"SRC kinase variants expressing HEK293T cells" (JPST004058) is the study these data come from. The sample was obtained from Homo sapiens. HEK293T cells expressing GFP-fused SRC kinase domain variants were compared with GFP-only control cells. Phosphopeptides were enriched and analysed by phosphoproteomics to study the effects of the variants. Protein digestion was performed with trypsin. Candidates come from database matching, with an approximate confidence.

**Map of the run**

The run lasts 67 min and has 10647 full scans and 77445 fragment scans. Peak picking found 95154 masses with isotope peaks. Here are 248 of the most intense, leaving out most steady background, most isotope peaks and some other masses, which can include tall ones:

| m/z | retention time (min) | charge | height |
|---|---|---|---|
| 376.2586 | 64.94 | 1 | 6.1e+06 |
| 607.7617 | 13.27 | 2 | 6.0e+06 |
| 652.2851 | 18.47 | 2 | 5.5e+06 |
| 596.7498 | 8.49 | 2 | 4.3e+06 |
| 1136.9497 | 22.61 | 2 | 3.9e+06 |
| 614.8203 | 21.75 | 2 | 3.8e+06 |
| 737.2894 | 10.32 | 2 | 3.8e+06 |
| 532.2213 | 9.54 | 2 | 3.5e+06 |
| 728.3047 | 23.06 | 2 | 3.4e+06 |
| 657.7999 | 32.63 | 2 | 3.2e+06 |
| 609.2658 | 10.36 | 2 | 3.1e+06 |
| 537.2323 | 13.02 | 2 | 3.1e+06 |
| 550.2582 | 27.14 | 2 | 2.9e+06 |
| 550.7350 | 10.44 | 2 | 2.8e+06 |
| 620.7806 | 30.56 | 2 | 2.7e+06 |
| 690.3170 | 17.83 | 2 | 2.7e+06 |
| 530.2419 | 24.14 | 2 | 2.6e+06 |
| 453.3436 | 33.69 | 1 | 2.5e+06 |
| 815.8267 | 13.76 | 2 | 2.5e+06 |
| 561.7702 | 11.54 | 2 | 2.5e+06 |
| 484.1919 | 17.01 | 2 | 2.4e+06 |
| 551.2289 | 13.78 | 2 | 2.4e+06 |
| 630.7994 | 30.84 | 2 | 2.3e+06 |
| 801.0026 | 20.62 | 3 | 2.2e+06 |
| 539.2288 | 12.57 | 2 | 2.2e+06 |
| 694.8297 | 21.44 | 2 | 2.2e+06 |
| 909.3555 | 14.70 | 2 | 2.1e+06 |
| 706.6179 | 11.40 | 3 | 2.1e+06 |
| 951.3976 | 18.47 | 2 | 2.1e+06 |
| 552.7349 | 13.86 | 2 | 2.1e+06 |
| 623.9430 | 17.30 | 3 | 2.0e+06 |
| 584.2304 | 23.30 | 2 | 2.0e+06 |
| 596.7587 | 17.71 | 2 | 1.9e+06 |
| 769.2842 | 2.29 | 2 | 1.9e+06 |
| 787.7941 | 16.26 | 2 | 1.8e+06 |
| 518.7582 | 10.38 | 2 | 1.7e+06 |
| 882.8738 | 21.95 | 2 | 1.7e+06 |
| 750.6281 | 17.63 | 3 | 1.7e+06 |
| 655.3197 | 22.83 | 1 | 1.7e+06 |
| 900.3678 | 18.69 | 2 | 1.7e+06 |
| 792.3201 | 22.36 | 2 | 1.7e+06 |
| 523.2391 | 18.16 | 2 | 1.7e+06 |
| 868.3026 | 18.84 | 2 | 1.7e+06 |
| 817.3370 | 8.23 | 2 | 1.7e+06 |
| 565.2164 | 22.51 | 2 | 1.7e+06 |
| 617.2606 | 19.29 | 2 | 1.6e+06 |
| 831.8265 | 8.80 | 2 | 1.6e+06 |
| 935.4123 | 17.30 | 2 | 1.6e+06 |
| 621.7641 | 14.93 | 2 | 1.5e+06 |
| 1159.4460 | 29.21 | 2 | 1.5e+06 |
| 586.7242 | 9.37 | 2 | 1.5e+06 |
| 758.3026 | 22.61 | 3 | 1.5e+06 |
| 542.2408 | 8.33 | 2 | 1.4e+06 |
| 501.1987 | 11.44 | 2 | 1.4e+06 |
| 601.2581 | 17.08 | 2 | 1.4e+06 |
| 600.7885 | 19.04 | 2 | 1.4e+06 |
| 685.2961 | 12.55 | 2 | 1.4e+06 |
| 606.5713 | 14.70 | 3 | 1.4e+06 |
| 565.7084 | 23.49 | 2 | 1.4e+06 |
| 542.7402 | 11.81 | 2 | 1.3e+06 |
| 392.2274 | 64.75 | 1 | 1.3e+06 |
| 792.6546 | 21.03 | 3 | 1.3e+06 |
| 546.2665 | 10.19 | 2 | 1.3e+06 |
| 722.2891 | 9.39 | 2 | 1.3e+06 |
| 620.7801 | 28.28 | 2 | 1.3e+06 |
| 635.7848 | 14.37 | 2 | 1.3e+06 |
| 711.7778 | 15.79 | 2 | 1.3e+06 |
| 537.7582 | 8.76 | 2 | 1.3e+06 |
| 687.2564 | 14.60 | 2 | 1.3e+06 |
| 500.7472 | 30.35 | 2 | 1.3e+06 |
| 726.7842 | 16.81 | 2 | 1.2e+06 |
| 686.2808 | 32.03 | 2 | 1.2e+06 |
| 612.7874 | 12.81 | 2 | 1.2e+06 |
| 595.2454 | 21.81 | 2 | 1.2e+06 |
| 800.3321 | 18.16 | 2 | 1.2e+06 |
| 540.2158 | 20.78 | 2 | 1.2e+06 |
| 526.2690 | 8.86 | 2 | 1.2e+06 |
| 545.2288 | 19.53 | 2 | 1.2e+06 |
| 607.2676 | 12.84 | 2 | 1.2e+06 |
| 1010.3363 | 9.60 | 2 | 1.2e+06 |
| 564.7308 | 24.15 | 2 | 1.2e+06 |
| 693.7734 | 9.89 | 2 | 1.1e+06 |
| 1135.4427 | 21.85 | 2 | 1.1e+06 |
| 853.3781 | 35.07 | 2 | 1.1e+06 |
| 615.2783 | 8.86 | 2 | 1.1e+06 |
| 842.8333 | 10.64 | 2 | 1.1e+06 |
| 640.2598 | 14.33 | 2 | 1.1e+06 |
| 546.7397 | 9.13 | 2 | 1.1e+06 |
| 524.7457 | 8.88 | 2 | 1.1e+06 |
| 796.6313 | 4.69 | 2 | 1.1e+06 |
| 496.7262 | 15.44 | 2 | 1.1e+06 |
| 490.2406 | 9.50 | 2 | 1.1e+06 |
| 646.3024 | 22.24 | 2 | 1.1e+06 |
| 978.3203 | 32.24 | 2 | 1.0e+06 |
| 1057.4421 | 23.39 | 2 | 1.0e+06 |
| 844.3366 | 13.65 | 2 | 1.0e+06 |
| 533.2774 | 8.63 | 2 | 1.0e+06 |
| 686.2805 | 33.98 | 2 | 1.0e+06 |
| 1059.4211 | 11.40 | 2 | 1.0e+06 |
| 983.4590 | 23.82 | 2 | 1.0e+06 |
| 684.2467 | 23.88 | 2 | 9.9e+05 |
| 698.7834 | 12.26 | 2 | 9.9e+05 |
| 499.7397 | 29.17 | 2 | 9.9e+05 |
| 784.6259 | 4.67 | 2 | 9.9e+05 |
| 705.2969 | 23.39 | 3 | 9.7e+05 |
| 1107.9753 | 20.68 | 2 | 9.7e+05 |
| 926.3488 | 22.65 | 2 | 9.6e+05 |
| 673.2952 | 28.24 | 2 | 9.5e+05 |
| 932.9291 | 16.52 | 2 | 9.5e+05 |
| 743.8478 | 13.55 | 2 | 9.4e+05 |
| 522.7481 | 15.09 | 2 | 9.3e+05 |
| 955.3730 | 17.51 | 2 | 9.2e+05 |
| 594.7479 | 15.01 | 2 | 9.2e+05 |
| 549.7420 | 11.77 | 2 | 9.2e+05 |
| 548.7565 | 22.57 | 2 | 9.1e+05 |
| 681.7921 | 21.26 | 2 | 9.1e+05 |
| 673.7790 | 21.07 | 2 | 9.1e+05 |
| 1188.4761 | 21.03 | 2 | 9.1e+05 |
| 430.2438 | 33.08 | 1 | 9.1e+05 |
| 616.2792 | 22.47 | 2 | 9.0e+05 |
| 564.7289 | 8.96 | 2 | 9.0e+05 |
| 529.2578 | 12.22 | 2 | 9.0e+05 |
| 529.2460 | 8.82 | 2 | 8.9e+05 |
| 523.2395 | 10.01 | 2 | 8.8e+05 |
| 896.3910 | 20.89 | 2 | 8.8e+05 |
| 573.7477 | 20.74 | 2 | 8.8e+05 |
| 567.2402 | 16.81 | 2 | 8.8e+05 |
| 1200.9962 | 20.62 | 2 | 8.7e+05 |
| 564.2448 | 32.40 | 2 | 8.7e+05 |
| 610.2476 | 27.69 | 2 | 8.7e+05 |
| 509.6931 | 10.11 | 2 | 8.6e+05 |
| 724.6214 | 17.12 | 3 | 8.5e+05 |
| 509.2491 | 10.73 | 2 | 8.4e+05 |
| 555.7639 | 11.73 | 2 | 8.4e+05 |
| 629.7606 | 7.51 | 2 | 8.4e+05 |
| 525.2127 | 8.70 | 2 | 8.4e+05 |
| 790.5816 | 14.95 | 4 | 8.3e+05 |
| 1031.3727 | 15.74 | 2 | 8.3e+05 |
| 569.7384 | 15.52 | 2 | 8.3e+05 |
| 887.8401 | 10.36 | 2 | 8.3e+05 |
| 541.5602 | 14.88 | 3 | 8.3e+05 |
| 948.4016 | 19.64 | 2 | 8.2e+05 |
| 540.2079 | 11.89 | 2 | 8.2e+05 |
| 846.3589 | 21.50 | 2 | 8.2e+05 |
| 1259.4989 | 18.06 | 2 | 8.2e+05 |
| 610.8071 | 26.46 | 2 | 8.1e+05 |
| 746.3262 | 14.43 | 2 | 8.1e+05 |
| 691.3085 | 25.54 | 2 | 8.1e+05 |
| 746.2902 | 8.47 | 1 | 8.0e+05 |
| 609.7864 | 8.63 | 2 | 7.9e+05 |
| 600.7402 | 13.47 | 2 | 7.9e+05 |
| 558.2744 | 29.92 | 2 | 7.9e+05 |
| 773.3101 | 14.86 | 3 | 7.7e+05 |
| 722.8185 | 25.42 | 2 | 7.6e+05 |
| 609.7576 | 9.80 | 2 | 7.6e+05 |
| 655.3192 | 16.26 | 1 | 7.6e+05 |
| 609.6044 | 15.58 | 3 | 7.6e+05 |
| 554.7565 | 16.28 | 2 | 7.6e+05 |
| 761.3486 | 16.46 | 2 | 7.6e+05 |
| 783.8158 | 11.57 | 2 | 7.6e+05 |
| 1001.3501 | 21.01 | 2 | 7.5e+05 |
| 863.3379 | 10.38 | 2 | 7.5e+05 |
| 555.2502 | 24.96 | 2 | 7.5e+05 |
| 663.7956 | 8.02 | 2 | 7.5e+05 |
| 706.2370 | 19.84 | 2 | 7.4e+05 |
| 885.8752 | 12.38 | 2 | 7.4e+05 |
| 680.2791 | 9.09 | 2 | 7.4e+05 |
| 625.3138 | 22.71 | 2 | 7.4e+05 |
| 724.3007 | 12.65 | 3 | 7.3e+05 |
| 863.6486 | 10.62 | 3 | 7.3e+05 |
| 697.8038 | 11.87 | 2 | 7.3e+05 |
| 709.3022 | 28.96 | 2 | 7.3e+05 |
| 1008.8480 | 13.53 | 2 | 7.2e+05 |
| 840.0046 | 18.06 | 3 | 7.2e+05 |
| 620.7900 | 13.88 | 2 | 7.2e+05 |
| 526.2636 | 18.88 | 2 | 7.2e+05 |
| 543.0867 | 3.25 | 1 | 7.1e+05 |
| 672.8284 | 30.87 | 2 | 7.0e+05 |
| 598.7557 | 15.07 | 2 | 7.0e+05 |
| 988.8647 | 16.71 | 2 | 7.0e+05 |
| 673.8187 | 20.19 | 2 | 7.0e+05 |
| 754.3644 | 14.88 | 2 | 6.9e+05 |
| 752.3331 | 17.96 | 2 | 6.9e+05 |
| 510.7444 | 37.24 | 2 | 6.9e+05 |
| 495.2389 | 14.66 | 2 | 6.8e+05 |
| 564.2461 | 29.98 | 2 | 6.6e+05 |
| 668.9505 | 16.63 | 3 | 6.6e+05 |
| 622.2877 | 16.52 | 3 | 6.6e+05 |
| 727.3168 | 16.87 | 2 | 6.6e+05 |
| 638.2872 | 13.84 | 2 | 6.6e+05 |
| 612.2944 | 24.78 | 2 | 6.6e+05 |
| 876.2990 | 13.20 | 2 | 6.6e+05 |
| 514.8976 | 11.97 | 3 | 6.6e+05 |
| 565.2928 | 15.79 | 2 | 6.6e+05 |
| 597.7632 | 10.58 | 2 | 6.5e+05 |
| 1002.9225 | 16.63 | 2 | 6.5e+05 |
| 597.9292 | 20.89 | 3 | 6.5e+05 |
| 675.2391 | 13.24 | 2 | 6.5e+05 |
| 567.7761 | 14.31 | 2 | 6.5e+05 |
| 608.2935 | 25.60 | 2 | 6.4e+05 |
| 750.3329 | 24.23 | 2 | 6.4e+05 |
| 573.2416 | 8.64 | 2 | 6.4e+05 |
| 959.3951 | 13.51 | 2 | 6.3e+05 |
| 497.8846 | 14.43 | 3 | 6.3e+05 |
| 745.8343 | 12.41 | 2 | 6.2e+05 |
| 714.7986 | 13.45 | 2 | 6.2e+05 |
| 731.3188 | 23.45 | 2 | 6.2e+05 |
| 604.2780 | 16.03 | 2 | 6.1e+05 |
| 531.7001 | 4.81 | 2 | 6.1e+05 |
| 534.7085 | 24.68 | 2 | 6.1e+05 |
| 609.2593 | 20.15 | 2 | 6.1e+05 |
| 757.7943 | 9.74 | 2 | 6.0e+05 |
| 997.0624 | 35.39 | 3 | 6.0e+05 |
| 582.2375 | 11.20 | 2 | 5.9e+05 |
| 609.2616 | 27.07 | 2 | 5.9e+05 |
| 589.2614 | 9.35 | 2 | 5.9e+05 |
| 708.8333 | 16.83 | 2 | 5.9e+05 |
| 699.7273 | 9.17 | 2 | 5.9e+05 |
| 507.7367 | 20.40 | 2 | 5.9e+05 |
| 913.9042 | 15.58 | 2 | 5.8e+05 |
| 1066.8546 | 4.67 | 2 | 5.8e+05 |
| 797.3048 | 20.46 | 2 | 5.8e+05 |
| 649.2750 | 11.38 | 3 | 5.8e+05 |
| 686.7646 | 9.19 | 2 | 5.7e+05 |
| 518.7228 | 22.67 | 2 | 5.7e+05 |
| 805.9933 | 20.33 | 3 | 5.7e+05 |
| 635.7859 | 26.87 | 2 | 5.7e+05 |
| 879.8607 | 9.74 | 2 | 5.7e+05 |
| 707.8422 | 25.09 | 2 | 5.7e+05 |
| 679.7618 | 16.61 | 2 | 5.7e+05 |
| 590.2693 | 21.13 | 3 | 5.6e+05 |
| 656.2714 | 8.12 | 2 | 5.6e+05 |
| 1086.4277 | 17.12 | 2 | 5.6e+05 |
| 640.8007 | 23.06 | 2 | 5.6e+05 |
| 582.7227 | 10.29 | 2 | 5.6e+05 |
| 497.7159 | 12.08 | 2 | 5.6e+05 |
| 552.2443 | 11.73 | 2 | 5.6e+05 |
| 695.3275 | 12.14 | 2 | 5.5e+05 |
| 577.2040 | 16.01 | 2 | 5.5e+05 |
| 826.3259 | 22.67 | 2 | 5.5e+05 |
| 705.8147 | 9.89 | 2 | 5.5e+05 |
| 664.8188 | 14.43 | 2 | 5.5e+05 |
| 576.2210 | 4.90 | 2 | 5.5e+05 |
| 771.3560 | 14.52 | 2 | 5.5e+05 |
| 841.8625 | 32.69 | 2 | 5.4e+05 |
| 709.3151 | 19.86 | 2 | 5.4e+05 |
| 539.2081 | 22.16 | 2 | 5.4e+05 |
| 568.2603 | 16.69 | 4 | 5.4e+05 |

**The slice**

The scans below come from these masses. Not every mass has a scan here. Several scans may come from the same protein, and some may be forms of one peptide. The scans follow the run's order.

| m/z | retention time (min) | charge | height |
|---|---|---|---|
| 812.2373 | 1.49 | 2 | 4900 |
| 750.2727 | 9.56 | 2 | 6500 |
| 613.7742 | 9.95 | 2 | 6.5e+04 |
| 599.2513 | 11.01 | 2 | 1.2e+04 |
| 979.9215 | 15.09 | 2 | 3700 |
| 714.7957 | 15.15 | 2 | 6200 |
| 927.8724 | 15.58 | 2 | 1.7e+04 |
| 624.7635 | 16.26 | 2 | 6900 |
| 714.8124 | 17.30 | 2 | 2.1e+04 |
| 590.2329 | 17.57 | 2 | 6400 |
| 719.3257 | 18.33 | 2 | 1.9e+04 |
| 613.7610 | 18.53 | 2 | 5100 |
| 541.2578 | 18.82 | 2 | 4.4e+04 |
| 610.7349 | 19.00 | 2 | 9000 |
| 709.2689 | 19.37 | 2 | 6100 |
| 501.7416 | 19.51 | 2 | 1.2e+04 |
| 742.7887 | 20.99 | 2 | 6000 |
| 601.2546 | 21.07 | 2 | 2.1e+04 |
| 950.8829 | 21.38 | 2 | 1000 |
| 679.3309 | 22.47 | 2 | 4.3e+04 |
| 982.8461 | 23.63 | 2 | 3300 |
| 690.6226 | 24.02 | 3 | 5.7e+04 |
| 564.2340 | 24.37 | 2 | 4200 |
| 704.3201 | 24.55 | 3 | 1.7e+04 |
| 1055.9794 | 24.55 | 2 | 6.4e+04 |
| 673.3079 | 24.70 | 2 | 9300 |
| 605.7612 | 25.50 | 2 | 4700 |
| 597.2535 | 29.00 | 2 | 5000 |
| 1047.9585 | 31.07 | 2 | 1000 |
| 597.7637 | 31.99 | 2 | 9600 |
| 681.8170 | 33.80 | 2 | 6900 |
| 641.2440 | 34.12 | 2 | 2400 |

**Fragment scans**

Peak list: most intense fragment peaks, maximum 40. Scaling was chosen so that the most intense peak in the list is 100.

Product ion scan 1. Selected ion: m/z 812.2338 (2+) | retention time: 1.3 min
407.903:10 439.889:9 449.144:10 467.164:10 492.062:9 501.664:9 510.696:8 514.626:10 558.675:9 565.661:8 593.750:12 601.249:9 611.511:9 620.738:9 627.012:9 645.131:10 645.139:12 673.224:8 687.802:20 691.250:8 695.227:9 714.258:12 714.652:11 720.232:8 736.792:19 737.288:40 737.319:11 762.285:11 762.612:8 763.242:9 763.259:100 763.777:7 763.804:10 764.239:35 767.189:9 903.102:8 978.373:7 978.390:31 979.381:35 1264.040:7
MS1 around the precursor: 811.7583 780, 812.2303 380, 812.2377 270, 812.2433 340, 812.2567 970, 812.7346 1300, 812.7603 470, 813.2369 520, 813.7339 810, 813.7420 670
Proposed peptides: unidentified

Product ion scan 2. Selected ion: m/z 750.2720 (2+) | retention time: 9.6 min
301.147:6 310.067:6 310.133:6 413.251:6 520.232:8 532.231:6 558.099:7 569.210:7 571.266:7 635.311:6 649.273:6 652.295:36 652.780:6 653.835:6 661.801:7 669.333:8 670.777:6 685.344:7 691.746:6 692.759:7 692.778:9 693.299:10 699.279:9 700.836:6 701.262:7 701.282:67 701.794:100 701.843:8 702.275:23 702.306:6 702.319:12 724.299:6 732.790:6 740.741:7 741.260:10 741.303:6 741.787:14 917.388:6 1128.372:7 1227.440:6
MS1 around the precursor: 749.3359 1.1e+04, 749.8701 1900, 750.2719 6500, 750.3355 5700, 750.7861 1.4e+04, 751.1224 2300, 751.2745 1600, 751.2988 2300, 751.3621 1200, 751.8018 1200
Proposed peptides:
- HNGPNDAS[Phospho]DGT[Phospho]VR (90%)
Marked peaks: 520.232: b5, 1128.372: b11-98, 1227.440: b12-98, 701.282: prec-98^2, 741.260: prec-18^2

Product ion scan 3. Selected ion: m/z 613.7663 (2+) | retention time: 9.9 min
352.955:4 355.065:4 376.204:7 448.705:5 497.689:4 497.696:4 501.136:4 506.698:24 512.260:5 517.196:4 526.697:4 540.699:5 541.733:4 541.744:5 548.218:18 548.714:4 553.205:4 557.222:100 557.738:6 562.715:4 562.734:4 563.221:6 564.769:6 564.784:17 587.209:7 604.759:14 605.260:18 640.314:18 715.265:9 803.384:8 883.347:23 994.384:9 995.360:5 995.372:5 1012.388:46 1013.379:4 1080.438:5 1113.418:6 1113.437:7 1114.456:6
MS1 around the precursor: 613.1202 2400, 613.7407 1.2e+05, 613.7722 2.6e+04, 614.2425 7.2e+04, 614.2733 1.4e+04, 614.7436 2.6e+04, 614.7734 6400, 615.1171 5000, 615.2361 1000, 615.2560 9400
Proposed peptides:
- ITEY[Phospho]QHEAR (99%)
Marked peaks: 512.260: y4, 640.314: y5, 883.347: y6, 1012.388: y7, 506.698: y7^2, 1113.437: y8, 557.222: y8^2, 587.209: b4, 715.265: b5, 994.384: y7-18, 995.360: y7-17, 497.689: y7-18^2, 548.218: y8-18^2, 548.714: y8-17^2, 564.769: prec-98^2, 604.759: prec-18^2, 501.136: internal-EY[Phospho]Q, 605.260: prec-18^2 13C

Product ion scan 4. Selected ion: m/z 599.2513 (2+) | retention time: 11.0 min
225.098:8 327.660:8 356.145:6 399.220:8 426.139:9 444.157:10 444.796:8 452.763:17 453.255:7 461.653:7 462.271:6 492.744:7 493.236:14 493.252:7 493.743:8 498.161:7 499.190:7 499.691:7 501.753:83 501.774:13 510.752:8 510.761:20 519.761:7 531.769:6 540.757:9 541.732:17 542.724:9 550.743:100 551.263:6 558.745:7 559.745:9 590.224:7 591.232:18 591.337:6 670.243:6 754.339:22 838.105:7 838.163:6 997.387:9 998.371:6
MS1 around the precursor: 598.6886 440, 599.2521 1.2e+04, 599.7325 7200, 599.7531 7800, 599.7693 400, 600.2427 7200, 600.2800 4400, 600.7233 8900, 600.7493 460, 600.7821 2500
Proposed peptides:
- TVY[Phospho]PEEHSR (90%)
Marked peaks: 754.339: y6, 997.387: y7, 499.190: y7^2, 444.157: b3, 670.243: b5, 426.139: b3-18, 499.691: y7^2 13C

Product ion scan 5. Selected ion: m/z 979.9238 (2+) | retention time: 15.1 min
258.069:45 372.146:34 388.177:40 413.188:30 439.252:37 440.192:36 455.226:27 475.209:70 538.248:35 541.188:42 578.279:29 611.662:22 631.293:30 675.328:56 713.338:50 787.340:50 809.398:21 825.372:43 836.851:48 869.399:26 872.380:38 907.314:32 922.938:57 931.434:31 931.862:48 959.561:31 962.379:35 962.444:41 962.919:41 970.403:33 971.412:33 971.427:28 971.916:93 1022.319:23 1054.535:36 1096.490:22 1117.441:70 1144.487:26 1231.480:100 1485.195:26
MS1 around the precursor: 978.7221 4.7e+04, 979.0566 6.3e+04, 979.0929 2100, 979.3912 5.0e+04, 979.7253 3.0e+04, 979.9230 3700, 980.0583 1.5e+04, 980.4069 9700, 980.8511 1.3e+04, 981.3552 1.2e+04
Proposed peptides:
- TNATSPGVNSSTS[Phospho]PQSTDK (70%)
- TNATSPGVNSS[Phospho]TSPQSTDK (10%)
- TNATSPGVNSST[Phospho]SPQSTDK (10%)
Positional isomers that this scan does not fully resolve.
Marked peaks for the leading candidate: 578.279: y5, 675.328: y6, 1117.441: y10, 1231.480: y11, 836.851: y16^2, 872.380: y17^2, 388.177: b4, 475.209: b5, 825.372: b9-17, 971.412: prec-17^2, 455.226: internal-PGVNS

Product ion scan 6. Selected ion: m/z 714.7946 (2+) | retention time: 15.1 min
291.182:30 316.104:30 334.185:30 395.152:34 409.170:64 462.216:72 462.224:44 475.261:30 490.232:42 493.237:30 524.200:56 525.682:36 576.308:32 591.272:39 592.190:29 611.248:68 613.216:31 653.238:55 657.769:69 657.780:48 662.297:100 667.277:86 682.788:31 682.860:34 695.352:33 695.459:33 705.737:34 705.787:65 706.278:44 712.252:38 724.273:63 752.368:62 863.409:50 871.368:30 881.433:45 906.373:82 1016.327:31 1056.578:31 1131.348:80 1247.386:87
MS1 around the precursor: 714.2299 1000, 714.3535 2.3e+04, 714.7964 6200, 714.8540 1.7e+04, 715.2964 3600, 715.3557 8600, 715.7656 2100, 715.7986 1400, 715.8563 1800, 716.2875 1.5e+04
Proposed peptides:
- DGM[Oxidation]DNQGGYGSVGR (60%)
Marked peaks: 475.261: y5, 695.352: y7, 752.368: y8, 863.409: y9-17, 705.787: prec-18^2, 706.278: prec-17^2

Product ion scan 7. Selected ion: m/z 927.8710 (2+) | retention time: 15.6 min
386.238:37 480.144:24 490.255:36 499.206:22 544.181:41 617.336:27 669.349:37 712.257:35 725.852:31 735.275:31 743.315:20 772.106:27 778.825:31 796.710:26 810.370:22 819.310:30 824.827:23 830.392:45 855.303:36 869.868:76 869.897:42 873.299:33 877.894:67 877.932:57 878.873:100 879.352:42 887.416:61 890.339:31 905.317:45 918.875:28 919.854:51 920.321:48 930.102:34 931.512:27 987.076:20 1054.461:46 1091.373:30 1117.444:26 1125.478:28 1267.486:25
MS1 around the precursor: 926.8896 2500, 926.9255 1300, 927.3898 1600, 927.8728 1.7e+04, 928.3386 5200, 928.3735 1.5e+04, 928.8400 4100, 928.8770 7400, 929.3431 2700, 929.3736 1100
Proposed peptides:
- AHS[Phospho]PAEGASVES[Phospho]SSPGPK (15%)
- AHS[Phospho]PAEGASVESS[Phospho]SPGPK (10%)
- AHS[Phospho]PAEGAS[Phospho]VESSSPGPK (10%)
- AHS[Phospho]PAEGASVESSS[Phospho]PGPK (5%)
Positional isomers that this scan does not fully resolve.
Marked peaks for the leading candidate: 1054.461: y10, 1125.478: y11, 712.257: b7-18, 878.873: prec-98^2, 918.875: prec-18^2

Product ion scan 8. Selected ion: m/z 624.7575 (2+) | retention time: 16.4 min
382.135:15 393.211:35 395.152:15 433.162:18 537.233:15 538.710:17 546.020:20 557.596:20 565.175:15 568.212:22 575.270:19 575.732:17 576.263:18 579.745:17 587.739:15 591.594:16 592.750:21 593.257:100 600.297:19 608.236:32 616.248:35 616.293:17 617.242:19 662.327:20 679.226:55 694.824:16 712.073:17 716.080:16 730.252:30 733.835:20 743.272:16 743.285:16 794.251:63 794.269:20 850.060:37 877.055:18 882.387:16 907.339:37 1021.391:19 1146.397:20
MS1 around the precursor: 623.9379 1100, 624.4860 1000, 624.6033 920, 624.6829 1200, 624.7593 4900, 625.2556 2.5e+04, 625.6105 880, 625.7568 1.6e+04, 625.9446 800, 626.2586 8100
Proposed peptides:
- INNIDNM[Oxidation]Y[Phospho]R (99%)
Marked peaks: 565.175: y3, 679.226: y4, 794.251: y5, 907.339: y6, 1021.391: y7, 568.212: y8^2, 730.252: y5-64, 616.248: prec-17^2

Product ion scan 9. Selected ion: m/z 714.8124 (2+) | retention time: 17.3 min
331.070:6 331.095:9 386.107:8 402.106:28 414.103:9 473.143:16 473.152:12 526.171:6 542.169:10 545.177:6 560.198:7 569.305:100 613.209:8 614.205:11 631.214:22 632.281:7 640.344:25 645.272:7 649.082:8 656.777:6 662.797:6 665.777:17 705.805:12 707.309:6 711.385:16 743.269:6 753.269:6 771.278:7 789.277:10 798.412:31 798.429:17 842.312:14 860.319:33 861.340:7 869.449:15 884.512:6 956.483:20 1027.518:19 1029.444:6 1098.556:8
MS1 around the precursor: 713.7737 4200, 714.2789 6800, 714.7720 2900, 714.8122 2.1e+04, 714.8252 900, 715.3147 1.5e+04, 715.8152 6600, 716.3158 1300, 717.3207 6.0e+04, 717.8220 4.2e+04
Proposed peptides:
- SY[Phospho]AASASAAPAEPR (99%)
Marked peaks: 569.305: y5, 640.344: y6, 711.385: y7, 798.412: y8, 869.449: y9, 956.483: y10, 1027.518: y11, 1098.556: y12, 331.070: b2, 402.106: b3, 473.143: b4, 631.214: b6, 789.277: b8, 860.319: b9, 542.169: b5-18, 613.209: b6-18, 771.278: b8-18, 842.312: b9-18, 705.805: prec-18^2

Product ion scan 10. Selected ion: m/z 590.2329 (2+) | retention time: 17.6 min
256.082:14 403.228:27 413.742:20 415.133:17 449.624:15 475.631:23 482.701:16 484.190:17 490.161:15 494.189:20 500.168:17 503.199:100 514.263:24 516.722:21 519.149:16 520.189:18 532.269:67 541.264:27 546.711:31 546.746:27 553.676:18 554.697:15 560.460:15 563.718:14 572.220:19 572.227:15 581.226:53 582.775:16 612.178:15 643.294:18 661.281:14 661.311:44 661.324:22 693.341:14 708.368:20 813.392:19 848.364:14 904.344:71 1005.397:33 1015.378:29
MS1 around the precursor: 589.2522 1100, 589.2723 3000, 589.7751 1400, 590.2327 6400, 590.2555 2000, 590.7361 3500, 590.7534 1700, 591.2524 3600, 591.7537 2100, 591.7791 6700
Proposed peptides:
- SSTY[Phospho]EELDR (99%)
Marked peaks: 403.228: y3, 532.269: y4, 661.311: y5, 904.344: y6, 1005.397: y7, 503.199: y7^2, 546.711: y8^2, 519.149: b4, 514.263: y4-18, 643.294: y5-18, 494.189: y7-18^2, 581.226: prec-18^2

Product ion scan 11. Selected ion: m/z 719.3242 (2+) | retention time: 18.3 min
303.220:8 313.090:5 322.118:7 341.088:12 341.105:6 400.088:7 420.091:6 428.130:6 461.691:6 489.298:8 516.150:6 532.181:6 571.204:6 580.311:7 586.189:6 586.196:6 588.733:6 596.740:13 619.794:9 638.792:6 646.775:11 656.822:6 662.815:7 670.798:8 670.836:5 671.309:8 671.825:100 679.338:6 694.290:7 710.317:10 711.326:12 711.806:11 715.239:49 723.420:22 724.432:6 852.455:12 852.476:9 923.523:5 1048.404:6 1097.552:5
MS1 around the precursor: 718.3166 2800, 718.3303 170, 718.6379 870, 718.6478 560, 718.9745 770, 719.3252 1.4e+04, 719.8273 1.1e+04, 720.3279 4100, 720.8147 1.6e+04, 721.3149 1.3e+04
Proposed peptides:
- EPRALGVEDT[Phospho]DR (60%)
Marked peaks: 586.189: y4, 715.239: y5, 723.420: b7, 852.455: b8, 710.317: prec-18^2

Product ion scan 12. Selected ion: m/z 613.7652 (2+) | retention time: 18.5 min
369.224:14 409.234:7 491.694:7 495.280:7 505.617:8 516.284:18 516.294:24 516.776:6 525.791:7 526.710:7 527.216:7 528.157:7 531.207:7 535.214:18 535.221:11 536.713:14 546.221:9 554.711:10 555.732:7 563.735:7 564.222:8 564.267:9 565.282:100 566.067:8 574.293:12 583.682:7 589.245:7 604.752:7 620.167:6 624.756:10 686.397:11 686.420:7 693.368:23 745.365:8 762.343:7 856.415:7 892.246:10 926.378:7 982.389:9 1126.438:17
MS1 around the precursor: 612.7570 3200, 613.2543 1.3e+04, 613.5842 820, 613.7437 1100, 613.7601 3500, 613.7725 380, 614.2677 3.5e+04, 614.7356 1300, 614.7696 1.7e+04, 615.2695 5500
Proposed peptides:
- VGSGTY[Phospho]GDVYK with an M+1 precursor (30%)
- VGSGTYGDVY[Phospho]K with an M+1 precursor (15%)
Positional isomers that this scan does not fully resolve.
Marked peaks for the leading candidate: 982.389: y8, 491.694: y8^2, 535.214: y9^2, 1126.438: y10, 563.735: y10^2, 526.710: y9-17^2, 554.711: y10-18^2, 564.267: prec-98^2, 604.752: prec-17^2, 527.216: y9-17^2 13C

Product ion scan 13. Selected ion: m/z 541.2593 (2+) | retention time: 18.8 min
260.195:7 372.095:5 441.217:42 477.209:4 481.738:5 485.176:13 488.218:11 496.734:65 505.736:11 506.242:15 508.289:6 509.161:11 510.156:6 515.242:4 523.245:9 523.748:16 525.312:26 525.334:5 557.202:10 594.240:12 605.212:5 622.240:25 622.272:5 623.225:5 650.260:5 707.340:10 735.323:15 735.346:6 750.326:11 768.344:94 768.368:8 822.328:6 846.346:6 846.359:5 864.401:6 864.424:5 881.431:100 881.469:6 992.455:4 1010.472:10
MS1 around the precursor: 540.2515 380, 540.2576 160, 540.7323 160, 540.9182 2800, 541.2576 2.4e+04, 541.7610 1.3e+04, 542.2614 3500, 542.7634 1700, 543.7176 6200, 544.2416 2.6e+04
Proposed peptides:
- AELY[Phospho]QHLK (99%)
Marked peaks: 260.195: y2, 525.312: y4, 768.344: y5, 881.431: y6, 441.217: y6^2, 1010.472: y7, 505.736: y7^2, 557.202: b4, 822.328: b6, 508.289: y4-17, 864.401: y6-17, 992.455: y7-18, 496.734: y7-18^2, 372.095: internal-Y[Phospho]Q, 622.240: internal-LY[Phospho]QH

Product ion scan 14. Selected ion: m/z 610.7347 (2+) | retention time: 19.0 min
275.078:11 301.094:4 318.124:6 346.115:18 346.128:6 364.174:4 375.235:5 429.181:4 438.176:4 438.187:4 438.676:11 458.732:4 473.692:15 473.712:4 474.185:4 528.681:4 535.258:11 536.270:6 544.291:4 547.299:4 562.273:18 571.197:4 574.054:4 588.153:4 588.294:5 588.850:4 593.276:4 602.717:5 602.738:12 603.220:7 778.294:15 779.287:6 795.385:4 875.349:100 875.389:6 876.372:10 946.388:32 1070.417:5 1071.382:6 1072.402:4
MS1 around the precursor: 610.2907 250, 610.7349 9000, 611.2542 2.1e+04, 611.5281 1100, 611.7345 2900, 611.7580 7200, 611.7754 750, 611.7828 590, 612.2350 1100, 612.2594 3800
Proposed peptides:
- C[Carbamidomethyl]NAPY[Phospho]C[Carbamidomethyl]SLR (99%)
Marked peaks: 375.235: y3, 535.258: y4, 778.294: y5, 875.349: y6, 438.176: y6^2, 946.388: y7, 473.692: y7^2, 275.078: b2, 346.115: b3, 318.124: a3, 588.153: internal-PY[Phospho]C[Carbamidomethyl]S

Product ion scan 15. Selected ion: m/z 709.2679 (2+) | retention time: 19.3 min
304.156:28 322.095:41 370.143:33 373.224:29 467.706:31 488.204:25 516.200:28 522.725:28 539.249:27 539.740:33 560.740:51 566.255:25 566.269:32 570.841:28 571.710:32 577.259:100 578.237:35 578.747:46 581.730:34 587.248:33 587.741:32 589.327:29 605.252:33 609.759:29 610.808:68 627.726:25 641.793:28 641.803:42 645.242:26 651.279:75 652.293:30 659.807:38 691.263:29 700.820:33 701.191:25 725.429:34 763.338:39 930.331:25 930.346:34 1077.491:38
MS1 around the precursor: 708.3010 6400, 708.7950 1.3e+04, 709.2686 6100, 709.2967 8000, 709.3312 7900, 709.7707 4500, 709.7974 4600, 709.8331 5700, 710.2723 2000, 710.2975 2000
Proposed peptides:
- GAEETS[Phospho]WSGEER (90%)
- GAEET[Phospho]SWSGEER (5%)
Positional isomers that this scan does not fully resolve.
Marked peaks for the leading candidate: 304.156: y2, 577.259: y5, 763.338: y6, 930.331: y7, 516.200: y8^2, 645.242: y10^2, 488.204: b5, 571.710: y9-18^2

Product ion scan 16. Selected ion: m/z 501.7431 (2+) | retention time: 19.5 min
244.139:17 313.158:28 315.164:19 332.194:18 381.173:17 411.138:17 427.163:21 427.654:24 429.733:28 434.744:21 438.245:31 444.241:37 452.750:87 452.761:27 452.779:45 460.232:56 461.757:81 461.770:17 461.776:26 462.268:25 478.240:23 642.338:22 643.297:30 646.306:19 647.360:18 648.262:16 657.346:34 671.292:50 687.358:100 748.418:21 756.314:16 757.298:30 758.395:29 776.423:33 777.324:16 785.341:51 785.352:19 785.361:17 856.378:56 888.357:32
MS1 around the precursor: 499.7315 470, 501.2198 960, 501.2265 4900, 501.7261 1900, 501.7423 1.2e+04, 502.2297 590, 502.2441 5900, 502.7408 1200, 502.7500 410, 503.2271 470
Proposed peptides:
- RSS[Phospho]FLNAK (75%)
- RS[Phospho]SFLNAK (20%)
Positional isomers that this scan does not fully resolve.
Marked peaks for the leading candidate: 332.194: y3, 244.139: b2, 411.138: b3, 671.292: b5, 785.341: b6, 856.378: b7, 315.164: y3-17, 313.158: b3-98, 460.232: b4-98, 687.358: b6-98, 758.395: b7-98, 643.297: a5, 452.750: prec-98^2

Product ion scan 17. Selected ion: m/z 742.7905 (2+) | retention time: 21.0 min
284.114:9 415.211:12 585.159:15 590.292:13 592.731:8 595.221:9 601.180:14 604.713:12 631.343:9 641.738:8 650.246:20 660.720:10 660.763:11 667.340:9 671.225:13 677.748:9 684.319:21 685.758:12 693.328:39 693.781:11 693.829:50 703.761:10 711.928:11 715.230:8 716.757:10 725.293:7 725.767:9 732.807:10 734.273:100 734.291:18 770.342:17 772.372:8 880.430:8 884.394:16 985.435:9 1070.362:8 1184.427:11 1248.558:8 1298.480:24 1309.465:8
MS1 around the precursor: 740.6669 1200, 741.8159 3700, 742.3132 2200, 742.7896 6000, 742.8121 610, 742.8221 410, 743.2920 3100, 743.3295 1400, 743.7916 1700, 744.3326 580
Proposed peptides:
- WNGY[Phospho]NPEEHMK (99%)
Marked peaks: 415.211: y3, 770.342: y6, 884.394: y7, 1184.427: y9, 592.731: y9^2, 1298.480: y10, 601.180: b4, 715.230: b5, 1070.362: b8, 660.720: b10-18^2, 734.273: prec-17^2

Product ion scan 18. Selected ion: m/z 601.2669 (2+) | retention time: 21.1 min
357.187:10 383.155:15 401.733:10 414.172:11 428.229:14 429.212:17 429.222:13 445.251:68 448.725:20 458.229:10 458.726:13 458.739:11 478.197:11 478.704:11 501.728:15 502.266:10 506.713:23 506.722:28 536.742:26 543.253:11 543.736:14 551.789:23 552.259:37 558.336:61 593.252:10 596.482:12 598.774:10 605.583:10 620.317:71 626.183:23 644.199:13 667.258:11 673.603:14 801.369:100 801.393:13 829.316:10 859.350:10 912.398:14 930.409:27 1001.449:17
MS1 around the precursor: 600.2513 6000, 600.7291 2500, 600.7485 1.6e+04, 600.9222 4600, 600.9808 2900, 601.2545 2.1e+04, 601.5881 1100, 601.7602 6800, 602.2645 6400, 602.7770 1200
Proposed peptides:
- EAAEY[Phospho]IAQAR (99%)
Marked peaks: 445.251: y4, 558.336: y5, 801.369: y6, 930.409: y7, 1001.449: y8, 536.742: y9^2, 644.199: b5, 357.187: y3-17, 428.229: y4-17, 912.398: y7-18, 383.155: b4-18, 626.183: b5-18

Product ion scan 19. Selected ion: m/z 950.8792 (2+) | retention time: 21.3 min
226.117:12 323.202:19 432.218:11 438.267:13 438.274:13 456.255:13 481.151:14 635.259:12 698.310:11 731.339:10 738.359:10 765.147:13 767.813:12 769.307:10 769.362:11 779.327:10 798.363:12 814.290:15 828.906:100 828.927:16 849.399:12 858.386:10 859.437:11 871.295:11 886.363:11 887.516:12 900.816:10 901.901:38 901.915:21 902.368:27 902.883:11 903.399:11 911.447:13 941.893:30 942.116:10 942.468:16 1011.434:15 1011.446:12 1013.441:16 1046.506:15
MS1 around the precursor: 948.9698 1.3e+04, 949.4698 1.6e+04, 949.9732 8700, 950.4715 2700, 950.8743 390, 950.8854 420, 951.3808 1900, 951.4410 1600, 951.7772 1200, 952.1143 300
Proposed peptides:
- DQEEEEEKWDATS[Phospho]PK (50%)
- DQEEEEEKWDAT[Phospho]SPK (10%)
Positional isomers that this scan does not fully resolve.
Marked peaks for the leading candidate: 871.295: b7-18, 901.901: prec-98^2

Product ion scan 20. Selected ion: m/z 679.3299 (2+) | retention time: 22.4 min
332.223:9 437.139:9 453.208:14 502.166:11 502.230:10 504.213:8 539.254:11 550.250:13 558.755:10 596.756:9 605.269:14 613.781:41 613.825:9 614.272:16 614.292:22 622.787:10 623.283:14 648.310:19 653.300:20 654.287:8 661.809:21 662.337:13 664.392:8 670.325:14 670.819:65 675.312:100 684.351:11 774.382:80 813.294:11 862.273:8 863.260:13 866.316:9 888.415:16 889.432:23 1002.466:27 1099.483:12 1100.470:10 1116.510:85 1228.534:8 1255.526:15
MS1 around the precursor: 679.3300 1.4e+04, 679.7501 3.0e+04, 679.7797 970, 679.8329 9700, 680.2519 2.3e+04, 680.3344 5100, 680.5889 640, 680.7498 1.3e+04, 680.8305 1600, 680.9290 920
Proposed peptides:
- LQNNNVY[Phospho]TIAK (99%)
Marked peaks: 675.312: y5, 774.382: y6, 888.415: y7, 1002.466: y8, 1116.510: y9, 558.755: y9^2, 622.787: y10^2, 1099.483: y9-17, 550.250: y9-17^2, 613.781: y10-18^2, 614.272: y10-17^2, 453.208: b4-17, 670.325: prec-18^2, 670.819: prec-17^2

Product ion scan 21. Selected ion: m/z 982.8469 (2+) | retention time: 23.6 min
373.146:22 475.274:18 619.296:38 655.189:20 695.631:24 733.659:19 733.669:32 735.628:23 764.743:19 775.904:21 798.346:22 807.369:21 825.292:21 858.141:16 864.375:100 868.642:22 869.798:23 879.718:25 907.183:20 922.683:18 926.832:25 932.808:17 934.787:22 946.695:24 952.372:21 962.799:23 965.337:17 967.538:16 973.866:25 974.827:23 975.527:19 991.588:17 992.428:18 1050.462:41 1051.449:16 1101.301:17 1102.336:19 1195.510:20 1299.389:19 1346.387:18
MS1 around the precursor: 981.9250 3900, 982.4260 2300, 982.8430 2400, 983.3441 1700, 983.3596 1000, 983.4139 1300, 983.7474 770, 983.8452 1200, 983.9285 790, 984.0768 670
Proposed peptides:
- GGGGSGGY[Phospho]Y[Phospho]GQGGMSGGGWR (75%)
- GGGGS[Phospho]GGY[Phospho]YGQGGMSGGGWR (10%)
Positional isomers that this scan does not fully resolve.
Marked peaks for the leading candidate: 619.296: y6, 807.369: y8, 864.375: y9, 992.428: y10, 825.292: y15^2, 373.146: b6, 1101.301: b11, 1346.387: b14, 655.189: b8-18

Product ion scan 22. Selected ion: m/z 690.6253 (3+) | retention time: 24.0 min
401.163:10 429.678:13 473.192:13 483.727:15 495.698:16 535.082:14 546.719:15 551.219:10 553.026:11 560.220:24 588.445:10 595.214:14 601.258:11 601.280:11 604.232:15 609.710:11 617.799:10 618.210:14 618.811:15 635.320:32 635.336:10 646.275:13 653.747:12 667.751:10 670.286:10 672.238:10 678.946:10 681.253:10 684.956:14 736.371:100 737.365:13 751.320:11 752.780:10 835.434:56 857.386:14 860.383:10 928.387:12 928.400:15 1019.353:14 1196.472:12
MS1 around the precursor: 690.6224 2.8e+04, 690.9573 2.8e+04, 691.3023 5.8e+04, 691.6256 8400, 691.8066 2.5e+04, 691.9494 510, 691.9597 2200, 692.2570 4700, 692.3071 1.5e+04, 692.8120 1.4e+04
Proposed peptides:
- SEAGHASS[Phospho]PDSEVTSLC[Carbamidomethyl]QK (35%)
- S[Phospho]EAGHASSPDSEVTSLC[Carbamidomethyl]QK (15%)
- SEAGHAS[Phospho]SPDSEVTSLC[Carbamidomethyl]QK (10%)
Positional isomers that this scan does not fully resolve.
Marked peaks for the leading candidate: 635.320: y5, 736.371: y6, 835.434: y7, 1019.353: b10, 618.210: b12^2, 667.751: b13^2, 752.780: b15-18^2, 684.956: prec-17^3

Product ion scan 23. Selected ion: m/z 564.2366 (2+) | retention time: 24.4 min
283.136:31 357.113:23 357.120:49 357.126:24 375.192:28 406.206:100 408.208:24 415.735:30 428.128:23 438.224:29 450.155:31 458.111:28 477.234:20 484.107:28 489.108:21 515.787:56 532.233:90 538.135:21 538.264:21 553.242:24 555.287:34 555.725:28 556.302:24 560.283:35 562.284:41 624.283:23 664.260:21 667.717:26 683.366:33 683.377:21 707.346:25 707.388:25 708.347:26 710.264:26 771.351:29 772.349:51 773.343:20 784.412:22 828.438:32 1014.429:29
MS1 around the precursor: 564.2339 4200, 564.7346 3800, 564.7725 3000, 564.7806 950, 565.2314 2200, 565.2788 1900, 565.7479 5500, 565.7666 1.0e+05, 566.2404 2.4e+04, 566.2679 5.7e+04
Proposed peptides:
- IY[Phospho]FM[Oxidation]AGSSR (99%)
Marked peaks: 406.206: y4, 477.234: y5, 624.283: y6, 771.351: y7, 357.120: b2, 560.283: y6-64, 707.346: y7-64, 532.233: prec-64^2, 555.725: prec-17^2

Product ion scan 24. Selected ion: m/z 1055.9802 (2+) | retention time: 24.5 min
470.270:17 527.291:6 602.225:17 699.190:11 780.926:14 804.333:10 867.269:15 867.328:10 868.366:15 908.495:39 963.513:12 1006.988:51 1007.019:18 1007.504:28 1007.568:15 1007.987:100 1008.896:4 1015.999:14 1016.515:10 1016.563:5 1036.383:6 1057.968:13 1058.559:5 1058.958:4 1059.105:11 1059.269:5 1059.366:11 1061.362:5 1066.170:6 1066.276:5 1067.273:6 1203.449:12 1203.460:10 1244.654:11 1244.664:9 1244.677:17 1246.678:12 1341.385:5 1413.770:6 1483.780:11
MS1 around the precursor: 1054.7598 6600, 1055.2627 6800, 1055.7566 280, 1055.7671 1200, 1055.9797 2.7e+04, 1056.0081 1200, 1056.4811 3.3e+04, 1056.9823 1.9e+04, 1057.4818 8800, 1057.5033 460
Proposed peptides:
- [Gln->pyro-Glu]-QRS[Phospho]PS[Phospho]PAPAPAPAAAAGPPTR (90%)
Marked peaks: 470.270: y4, 527.291: y5, 908.495: y10, 1244.677: y14, 699.190: b5, 867.269: b7, 1203.460: b11, 602.225: b11^2, 1058.559: y12-18, 1006.988: prec-98^2

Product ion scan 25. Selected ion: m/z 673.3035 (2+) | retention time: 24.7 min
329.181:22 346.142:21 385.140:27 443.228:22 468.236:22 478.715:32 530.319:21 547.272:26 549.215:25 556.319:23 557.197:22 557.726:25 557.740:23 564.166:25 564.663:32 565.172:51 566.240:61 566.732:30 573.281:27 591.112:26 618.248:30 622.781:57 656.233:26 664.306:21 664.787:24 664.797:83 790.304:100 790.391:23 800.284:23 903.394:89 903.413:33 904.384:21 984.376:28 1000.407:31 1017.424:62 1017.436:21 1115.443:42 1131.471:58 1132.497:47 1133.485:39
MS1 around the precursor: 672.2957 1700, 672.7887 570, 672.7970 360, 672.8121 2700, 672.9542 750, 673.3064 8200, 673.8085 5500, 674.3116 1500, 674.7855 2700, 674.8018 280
Proposed peptides:
- TLNNLY[Phospho]AEAEK (99%)
Marked peaks: 547.272: y5, 790.304: y6, 903.394: y7, 1017.424: y8, 1131.471: y9, 566.240: y9^2, 622.781: y10^2, 329.181: b3, 443.228: b4, 556.319: b5, 1000.407: y8-17, 557.726: y9-17^2, 664.306: prec-18^2, 664.797: prec-17^2, 557.197: internal-LY[Phospho]AE

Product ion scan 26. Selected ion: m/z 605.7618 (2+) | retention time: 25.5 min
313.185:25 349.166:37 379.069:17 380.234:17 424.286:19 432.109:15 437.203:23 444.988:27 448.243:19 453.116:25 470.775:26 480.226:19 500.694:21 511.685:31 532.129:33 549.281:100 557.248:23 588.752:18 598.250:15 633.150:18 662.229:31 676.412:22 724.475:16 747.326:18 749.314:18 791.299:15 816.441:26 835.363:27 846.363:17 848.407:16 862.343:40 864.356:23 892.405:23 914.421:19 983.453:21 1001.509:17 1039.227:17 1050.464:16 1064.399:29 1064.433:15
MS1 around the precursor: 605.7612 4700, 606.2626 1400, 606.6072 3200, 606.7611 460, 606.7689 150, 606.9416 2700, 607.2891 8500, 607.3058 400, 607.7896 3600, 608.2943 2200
Proposed peptides:
- DRY[Phospho]FSLSDK (90%)
Marked peaks: 349.166: y3, 549.281: y5, 662.229: b4, 862.343: b6, 1064.399: b8

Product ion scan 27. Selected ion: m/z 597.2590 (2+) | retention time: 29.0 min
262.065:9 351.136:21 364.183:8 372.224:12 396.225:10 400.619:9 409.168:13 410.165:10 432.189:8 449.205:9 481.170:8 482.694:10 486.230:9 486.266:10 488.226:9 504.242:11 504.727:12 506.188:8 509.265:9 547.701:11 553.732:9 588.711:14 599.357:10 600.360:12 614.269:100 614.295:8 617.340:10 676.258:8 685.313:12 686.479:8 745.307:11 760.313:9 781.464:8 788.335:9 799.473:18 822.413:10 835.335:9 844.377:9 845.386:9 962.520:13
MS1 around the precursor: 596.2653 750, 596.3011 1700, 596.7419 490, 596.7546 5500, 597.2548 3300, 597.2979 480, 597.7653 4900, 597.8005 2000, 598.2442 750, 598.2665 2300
Proposed peptides:
- YGEVMPVY[Phospho]R (90%)
Marked peaks: 614.269: y4, 745.307: y5, 844.377: y6, 449.205: b4, 845.386: y6 13C

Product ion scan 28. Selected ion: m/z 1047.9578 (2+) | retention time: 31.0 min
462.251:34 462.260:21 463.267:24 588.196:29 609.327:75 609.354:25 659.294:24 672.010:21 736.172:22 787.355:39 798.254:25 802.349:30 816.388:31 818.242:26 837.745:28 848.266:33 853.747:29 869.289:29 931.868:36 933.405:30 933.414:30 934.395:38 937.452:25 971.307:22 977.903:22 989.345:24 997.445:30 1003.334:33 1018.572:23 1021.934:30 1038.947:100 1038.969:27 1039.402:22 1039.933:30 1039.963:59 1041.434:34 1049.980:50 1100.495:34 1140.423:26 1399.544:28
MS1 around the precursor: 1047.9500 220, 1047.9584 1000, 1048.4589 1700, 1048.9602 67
Proposed peptides:
- QTIDNSQGAY[Phospho]QEAFDISK (40%)
- QTIDNS[Phospho]QGAYQEAFDISK (30%)
- ARPSSC[Carbamidomethyl]QPSRSYFKNT[Phospho]E (10%)
Marked peaks for the leading candidate: 462.260: y4, 609.327: y5, 937.452: y8, 933.405: y16^2, 659.294: b6, 787.355: b7, 1140.423: b10-18, 1038.947: prec-18^2

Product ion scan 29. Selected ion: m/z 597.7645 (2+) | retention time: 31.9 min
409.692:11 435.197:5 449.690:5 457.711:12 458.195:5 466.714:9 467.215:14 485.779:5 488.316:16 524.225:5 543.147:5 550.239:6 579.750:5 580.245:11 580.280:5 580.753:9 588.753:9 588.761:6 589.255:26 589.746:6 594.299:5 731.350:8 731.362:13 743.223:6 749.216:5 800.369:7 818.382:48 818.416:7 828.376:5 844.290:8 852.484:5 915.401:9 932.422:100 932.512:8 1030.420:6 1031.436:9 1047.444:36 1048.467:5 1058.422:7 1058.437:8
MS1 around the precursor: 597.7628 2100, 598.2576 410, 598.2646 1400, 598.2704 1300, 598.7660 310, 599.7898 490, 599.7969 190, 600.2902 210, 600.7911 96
Proposed peptides:
- FDNSY[Phospho]SLLR (99%)
Marked peaks: 488.316: y4, 731.350: y5, 818.382: y6, 409.692: y6^2, 932.422: y7, 466.714: y7^2, 1047.444: y8, 524.225: y8^2, 800.369: y6-18, 915.401: y7-17, 457.711: y7-18^2, 458.195: y7-17^2, 1030.420: y8-17, 588.761: prec-18^2, 589.255: prec-17^2

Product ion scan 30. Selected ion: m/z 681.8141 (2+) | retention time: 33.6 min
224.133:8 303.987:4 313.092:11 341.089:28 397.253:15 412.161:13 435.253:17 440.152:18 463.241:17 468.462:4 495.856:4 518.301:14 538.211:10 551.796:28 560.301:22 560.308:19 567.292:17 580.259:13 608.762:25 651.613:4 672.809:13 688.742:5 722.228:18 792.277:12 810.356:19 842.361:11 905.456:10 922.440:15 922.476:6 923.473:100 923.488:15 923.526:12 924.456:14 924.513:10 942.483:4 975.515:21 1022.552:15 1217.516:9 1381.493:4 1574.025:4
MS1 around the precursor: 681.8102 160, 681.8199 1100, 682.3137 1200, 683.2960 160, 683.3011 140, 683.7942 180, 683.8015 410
Proposed peptides:
- Y[Phospho]PVPENWLHK (99%)
Marked peaks: 397.253: y3, 923.473: y7, 560.301: y9^2, 341.089: b2, 608.762: b9^2, 905.456: y7-18, 313.092: a2, 412.161: a3, 672.809: prec-18^2

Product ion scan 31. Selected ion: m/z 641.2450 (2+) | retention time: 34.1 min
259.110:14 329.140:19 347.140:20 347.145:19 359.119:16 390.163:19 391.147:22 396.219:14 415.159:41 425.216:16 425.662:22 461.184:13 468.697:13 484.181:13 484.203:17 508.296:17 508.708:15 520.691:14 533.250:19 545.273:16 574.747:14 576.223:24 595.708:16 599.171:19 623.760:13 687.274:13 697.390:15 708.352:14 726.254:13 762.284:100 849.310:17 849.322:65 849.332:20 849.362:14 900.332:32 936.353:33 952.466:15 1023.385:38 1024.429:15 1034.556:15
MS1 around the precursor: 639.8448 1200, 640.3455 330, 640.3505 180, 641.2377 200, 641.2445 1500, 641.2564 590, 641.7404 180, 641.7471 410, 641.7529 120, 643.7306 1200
Proposed peptides:
- [Gln->pyro-Glu]-QFSSSGEWY[Phospho]K (99%)
Marked peaks: 576.223: y3, 762.284: y5, 849.322: y6, 936.353: y7, 1023.385: y8, 259.110: b2, 415.159: b4-18

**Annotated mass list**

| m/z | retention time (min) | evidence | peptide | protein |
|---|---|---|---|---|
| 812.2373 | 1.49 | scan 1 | unknown | - |
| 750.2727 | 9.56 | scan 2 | HNGPNDAS[Phospho]DGT[Phospho]VR | HNRNPH3 |
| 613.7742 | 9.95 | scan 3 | ITEY[Phospho]QHEAR | INTS13 |
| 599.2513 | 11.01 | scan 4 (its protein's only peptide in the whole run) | TVY[Phospho]PEEHSR | RSRP1 (rests on one peptide) |
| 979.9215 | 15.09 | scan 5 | TNATSPGVNSSTS[Phospho]PQSTDK (site uncertain) | SRGAP2 |
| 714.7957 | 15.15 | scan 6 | DGM[Oxidation]DNQGGYGSVGR (uncertain) | HNRNPH3, if the peptide is right |
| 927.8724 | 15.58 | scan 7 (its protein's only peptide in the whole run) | AHS[Phospho]PAEGASVES[Phospho]SSPGPK (only a guess) | FLCN, if the peptide is right (rests on one peptide) |
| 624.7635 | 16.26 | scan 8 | INNIDNM[Oxidation]Y[Phospho]R | TRMT5 |
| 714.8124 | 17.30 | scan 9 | SY[Phospho]AASASAAPAEPR | HOXA5 |
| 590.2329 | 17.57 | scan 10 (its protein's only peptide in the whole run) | SSTY[Phospho]EELDR | TIGD2 (rests on one peptide) |
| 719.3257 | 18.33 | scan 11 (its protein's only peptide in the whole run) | EPRALGVEDT[Phospho]DR (uncertain) | USP17L10, if the peptide is right (rests on one peptide) |
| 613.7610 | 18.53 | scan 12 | VGSGTY[Phospho]GDVYK with an M+1 precursor (only a guess) | MAP4K5, if the peptide is right |
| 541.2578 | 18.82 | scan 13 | AELY[Phospho]QHLK | INTS13 |
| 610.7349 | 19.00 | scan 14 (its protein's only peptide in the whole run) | C[Carbamidomethyl]NAPY[Phospho]C[Carbamidomethyl]SLR | ZNHIT2 (rests on one peptide) |
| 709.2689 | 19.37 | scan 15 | GAEETS[Phospho]WSGEER (site uncertain) | SCAF1 |
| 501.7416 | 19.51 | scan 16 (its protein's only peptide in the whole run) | RSS[Phospho]FLNAK (site uncertain) | RAPGEF2 (rests on one peptide) |
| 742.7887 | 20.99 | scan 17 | WNGY[Phospho]NPEEHMK | SLU7 |
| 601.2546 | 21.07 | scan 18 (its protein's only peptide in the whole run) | EAAEY[Phospho]IAQAR | PEX3 (rests on one peptide) |
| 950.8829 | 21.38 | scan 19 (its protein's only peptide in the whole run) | DQEEEEEKWDATS[Phospho]PK (only a guess) | LONRF3, if the peptide is right (rests on one peptide) |
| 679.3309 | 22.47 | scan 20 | LQNNNVY[Phospho]TIAK | AP2B1 |
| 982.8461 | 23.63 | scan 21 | GGGGSGGY[Phospho]Y[Phospho]GQGGMSGGGWR (site uncertain) | HNRNPH3 |
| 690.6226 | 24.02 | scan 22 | SEAGHASS[Phospho]PDSEVTSLC[Carbamidomethyl]QK (only a guess) | ZCCHC8, if the peptide is right |
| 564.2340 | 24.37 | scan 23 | IY[Phospho]FM[Oxidation]AGSSR | HSP90B1 |
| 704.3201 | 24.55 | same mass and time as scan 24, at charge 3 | [Gln->pyro-Glu]-QRS[Phospho]PS[Phospho]PAPAPAPAAAAGPPTR | SCAF1 |
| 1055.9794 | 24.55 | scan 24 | [Gln->pyro-Glu]-QRS[Phospho]PS[Phospho]PAPAPAPAAAAGPPTR | SCAF1 |
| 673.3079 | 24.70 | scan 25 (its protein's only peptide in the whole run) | TLNNLY[Phospho]AEAEK | GOLGA7 (rests on one peptide) |
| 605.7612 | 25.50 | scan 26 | DRY[Phospho]FSLSDK | ZBTB8A |
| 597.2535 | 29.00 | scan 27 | YGEVMPVY[Phospho]R | TMED8 |
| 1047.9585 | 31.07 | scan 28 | QTIDNSQGAY[Phospho]QEAFDISK (only a guess) | YWHAQ, if the peptide is right |
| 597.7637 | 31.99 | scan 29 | FDNSY[Phospho]SLLR | TMED8 |
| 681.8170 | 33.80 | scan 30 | Y[Phospho]PVPENWLHK | FEN1 |
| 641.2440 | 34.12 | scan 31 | [Gln->pyro-Glu]-QFSSSGEWY[Phospho]K | SLU7 |

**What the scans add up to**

- Scans 2 and 21: 2 peptides of Heterogeneous nuclear ribonucleoprotein H3 (HNRNPH3, P31942). These scans cover residues 7-19 and 324-343 of its 346 residues. Scan 6 may belong here too.
- Scans 3 and 13: 2 peptides of Integrator complex subunit 13 (INTS13, Q9NVM9). These scans cover residues 136-144 and 683-690 of its 706 residues.
- Scans 15 and 24: 2 peptides of Splicing factor, arginine/serine-rich 19 (SCAF1, Q9H7N4). These scans cover residues 496-516 and 958-969 of its 1312 residues.
- Scans 17 and 31: 2 peptides of Pre-mRNA-splicing factor SLU7 (SLU7, O95391). These scans cover residues 94-103 and 170-180 of its 586 residues.
- Scans 27 and 29: 2 peptides of Protein TMED8 (TMED8, Q6PL24). These scans cover residues 273-281 and 305-313 of its 325 residues.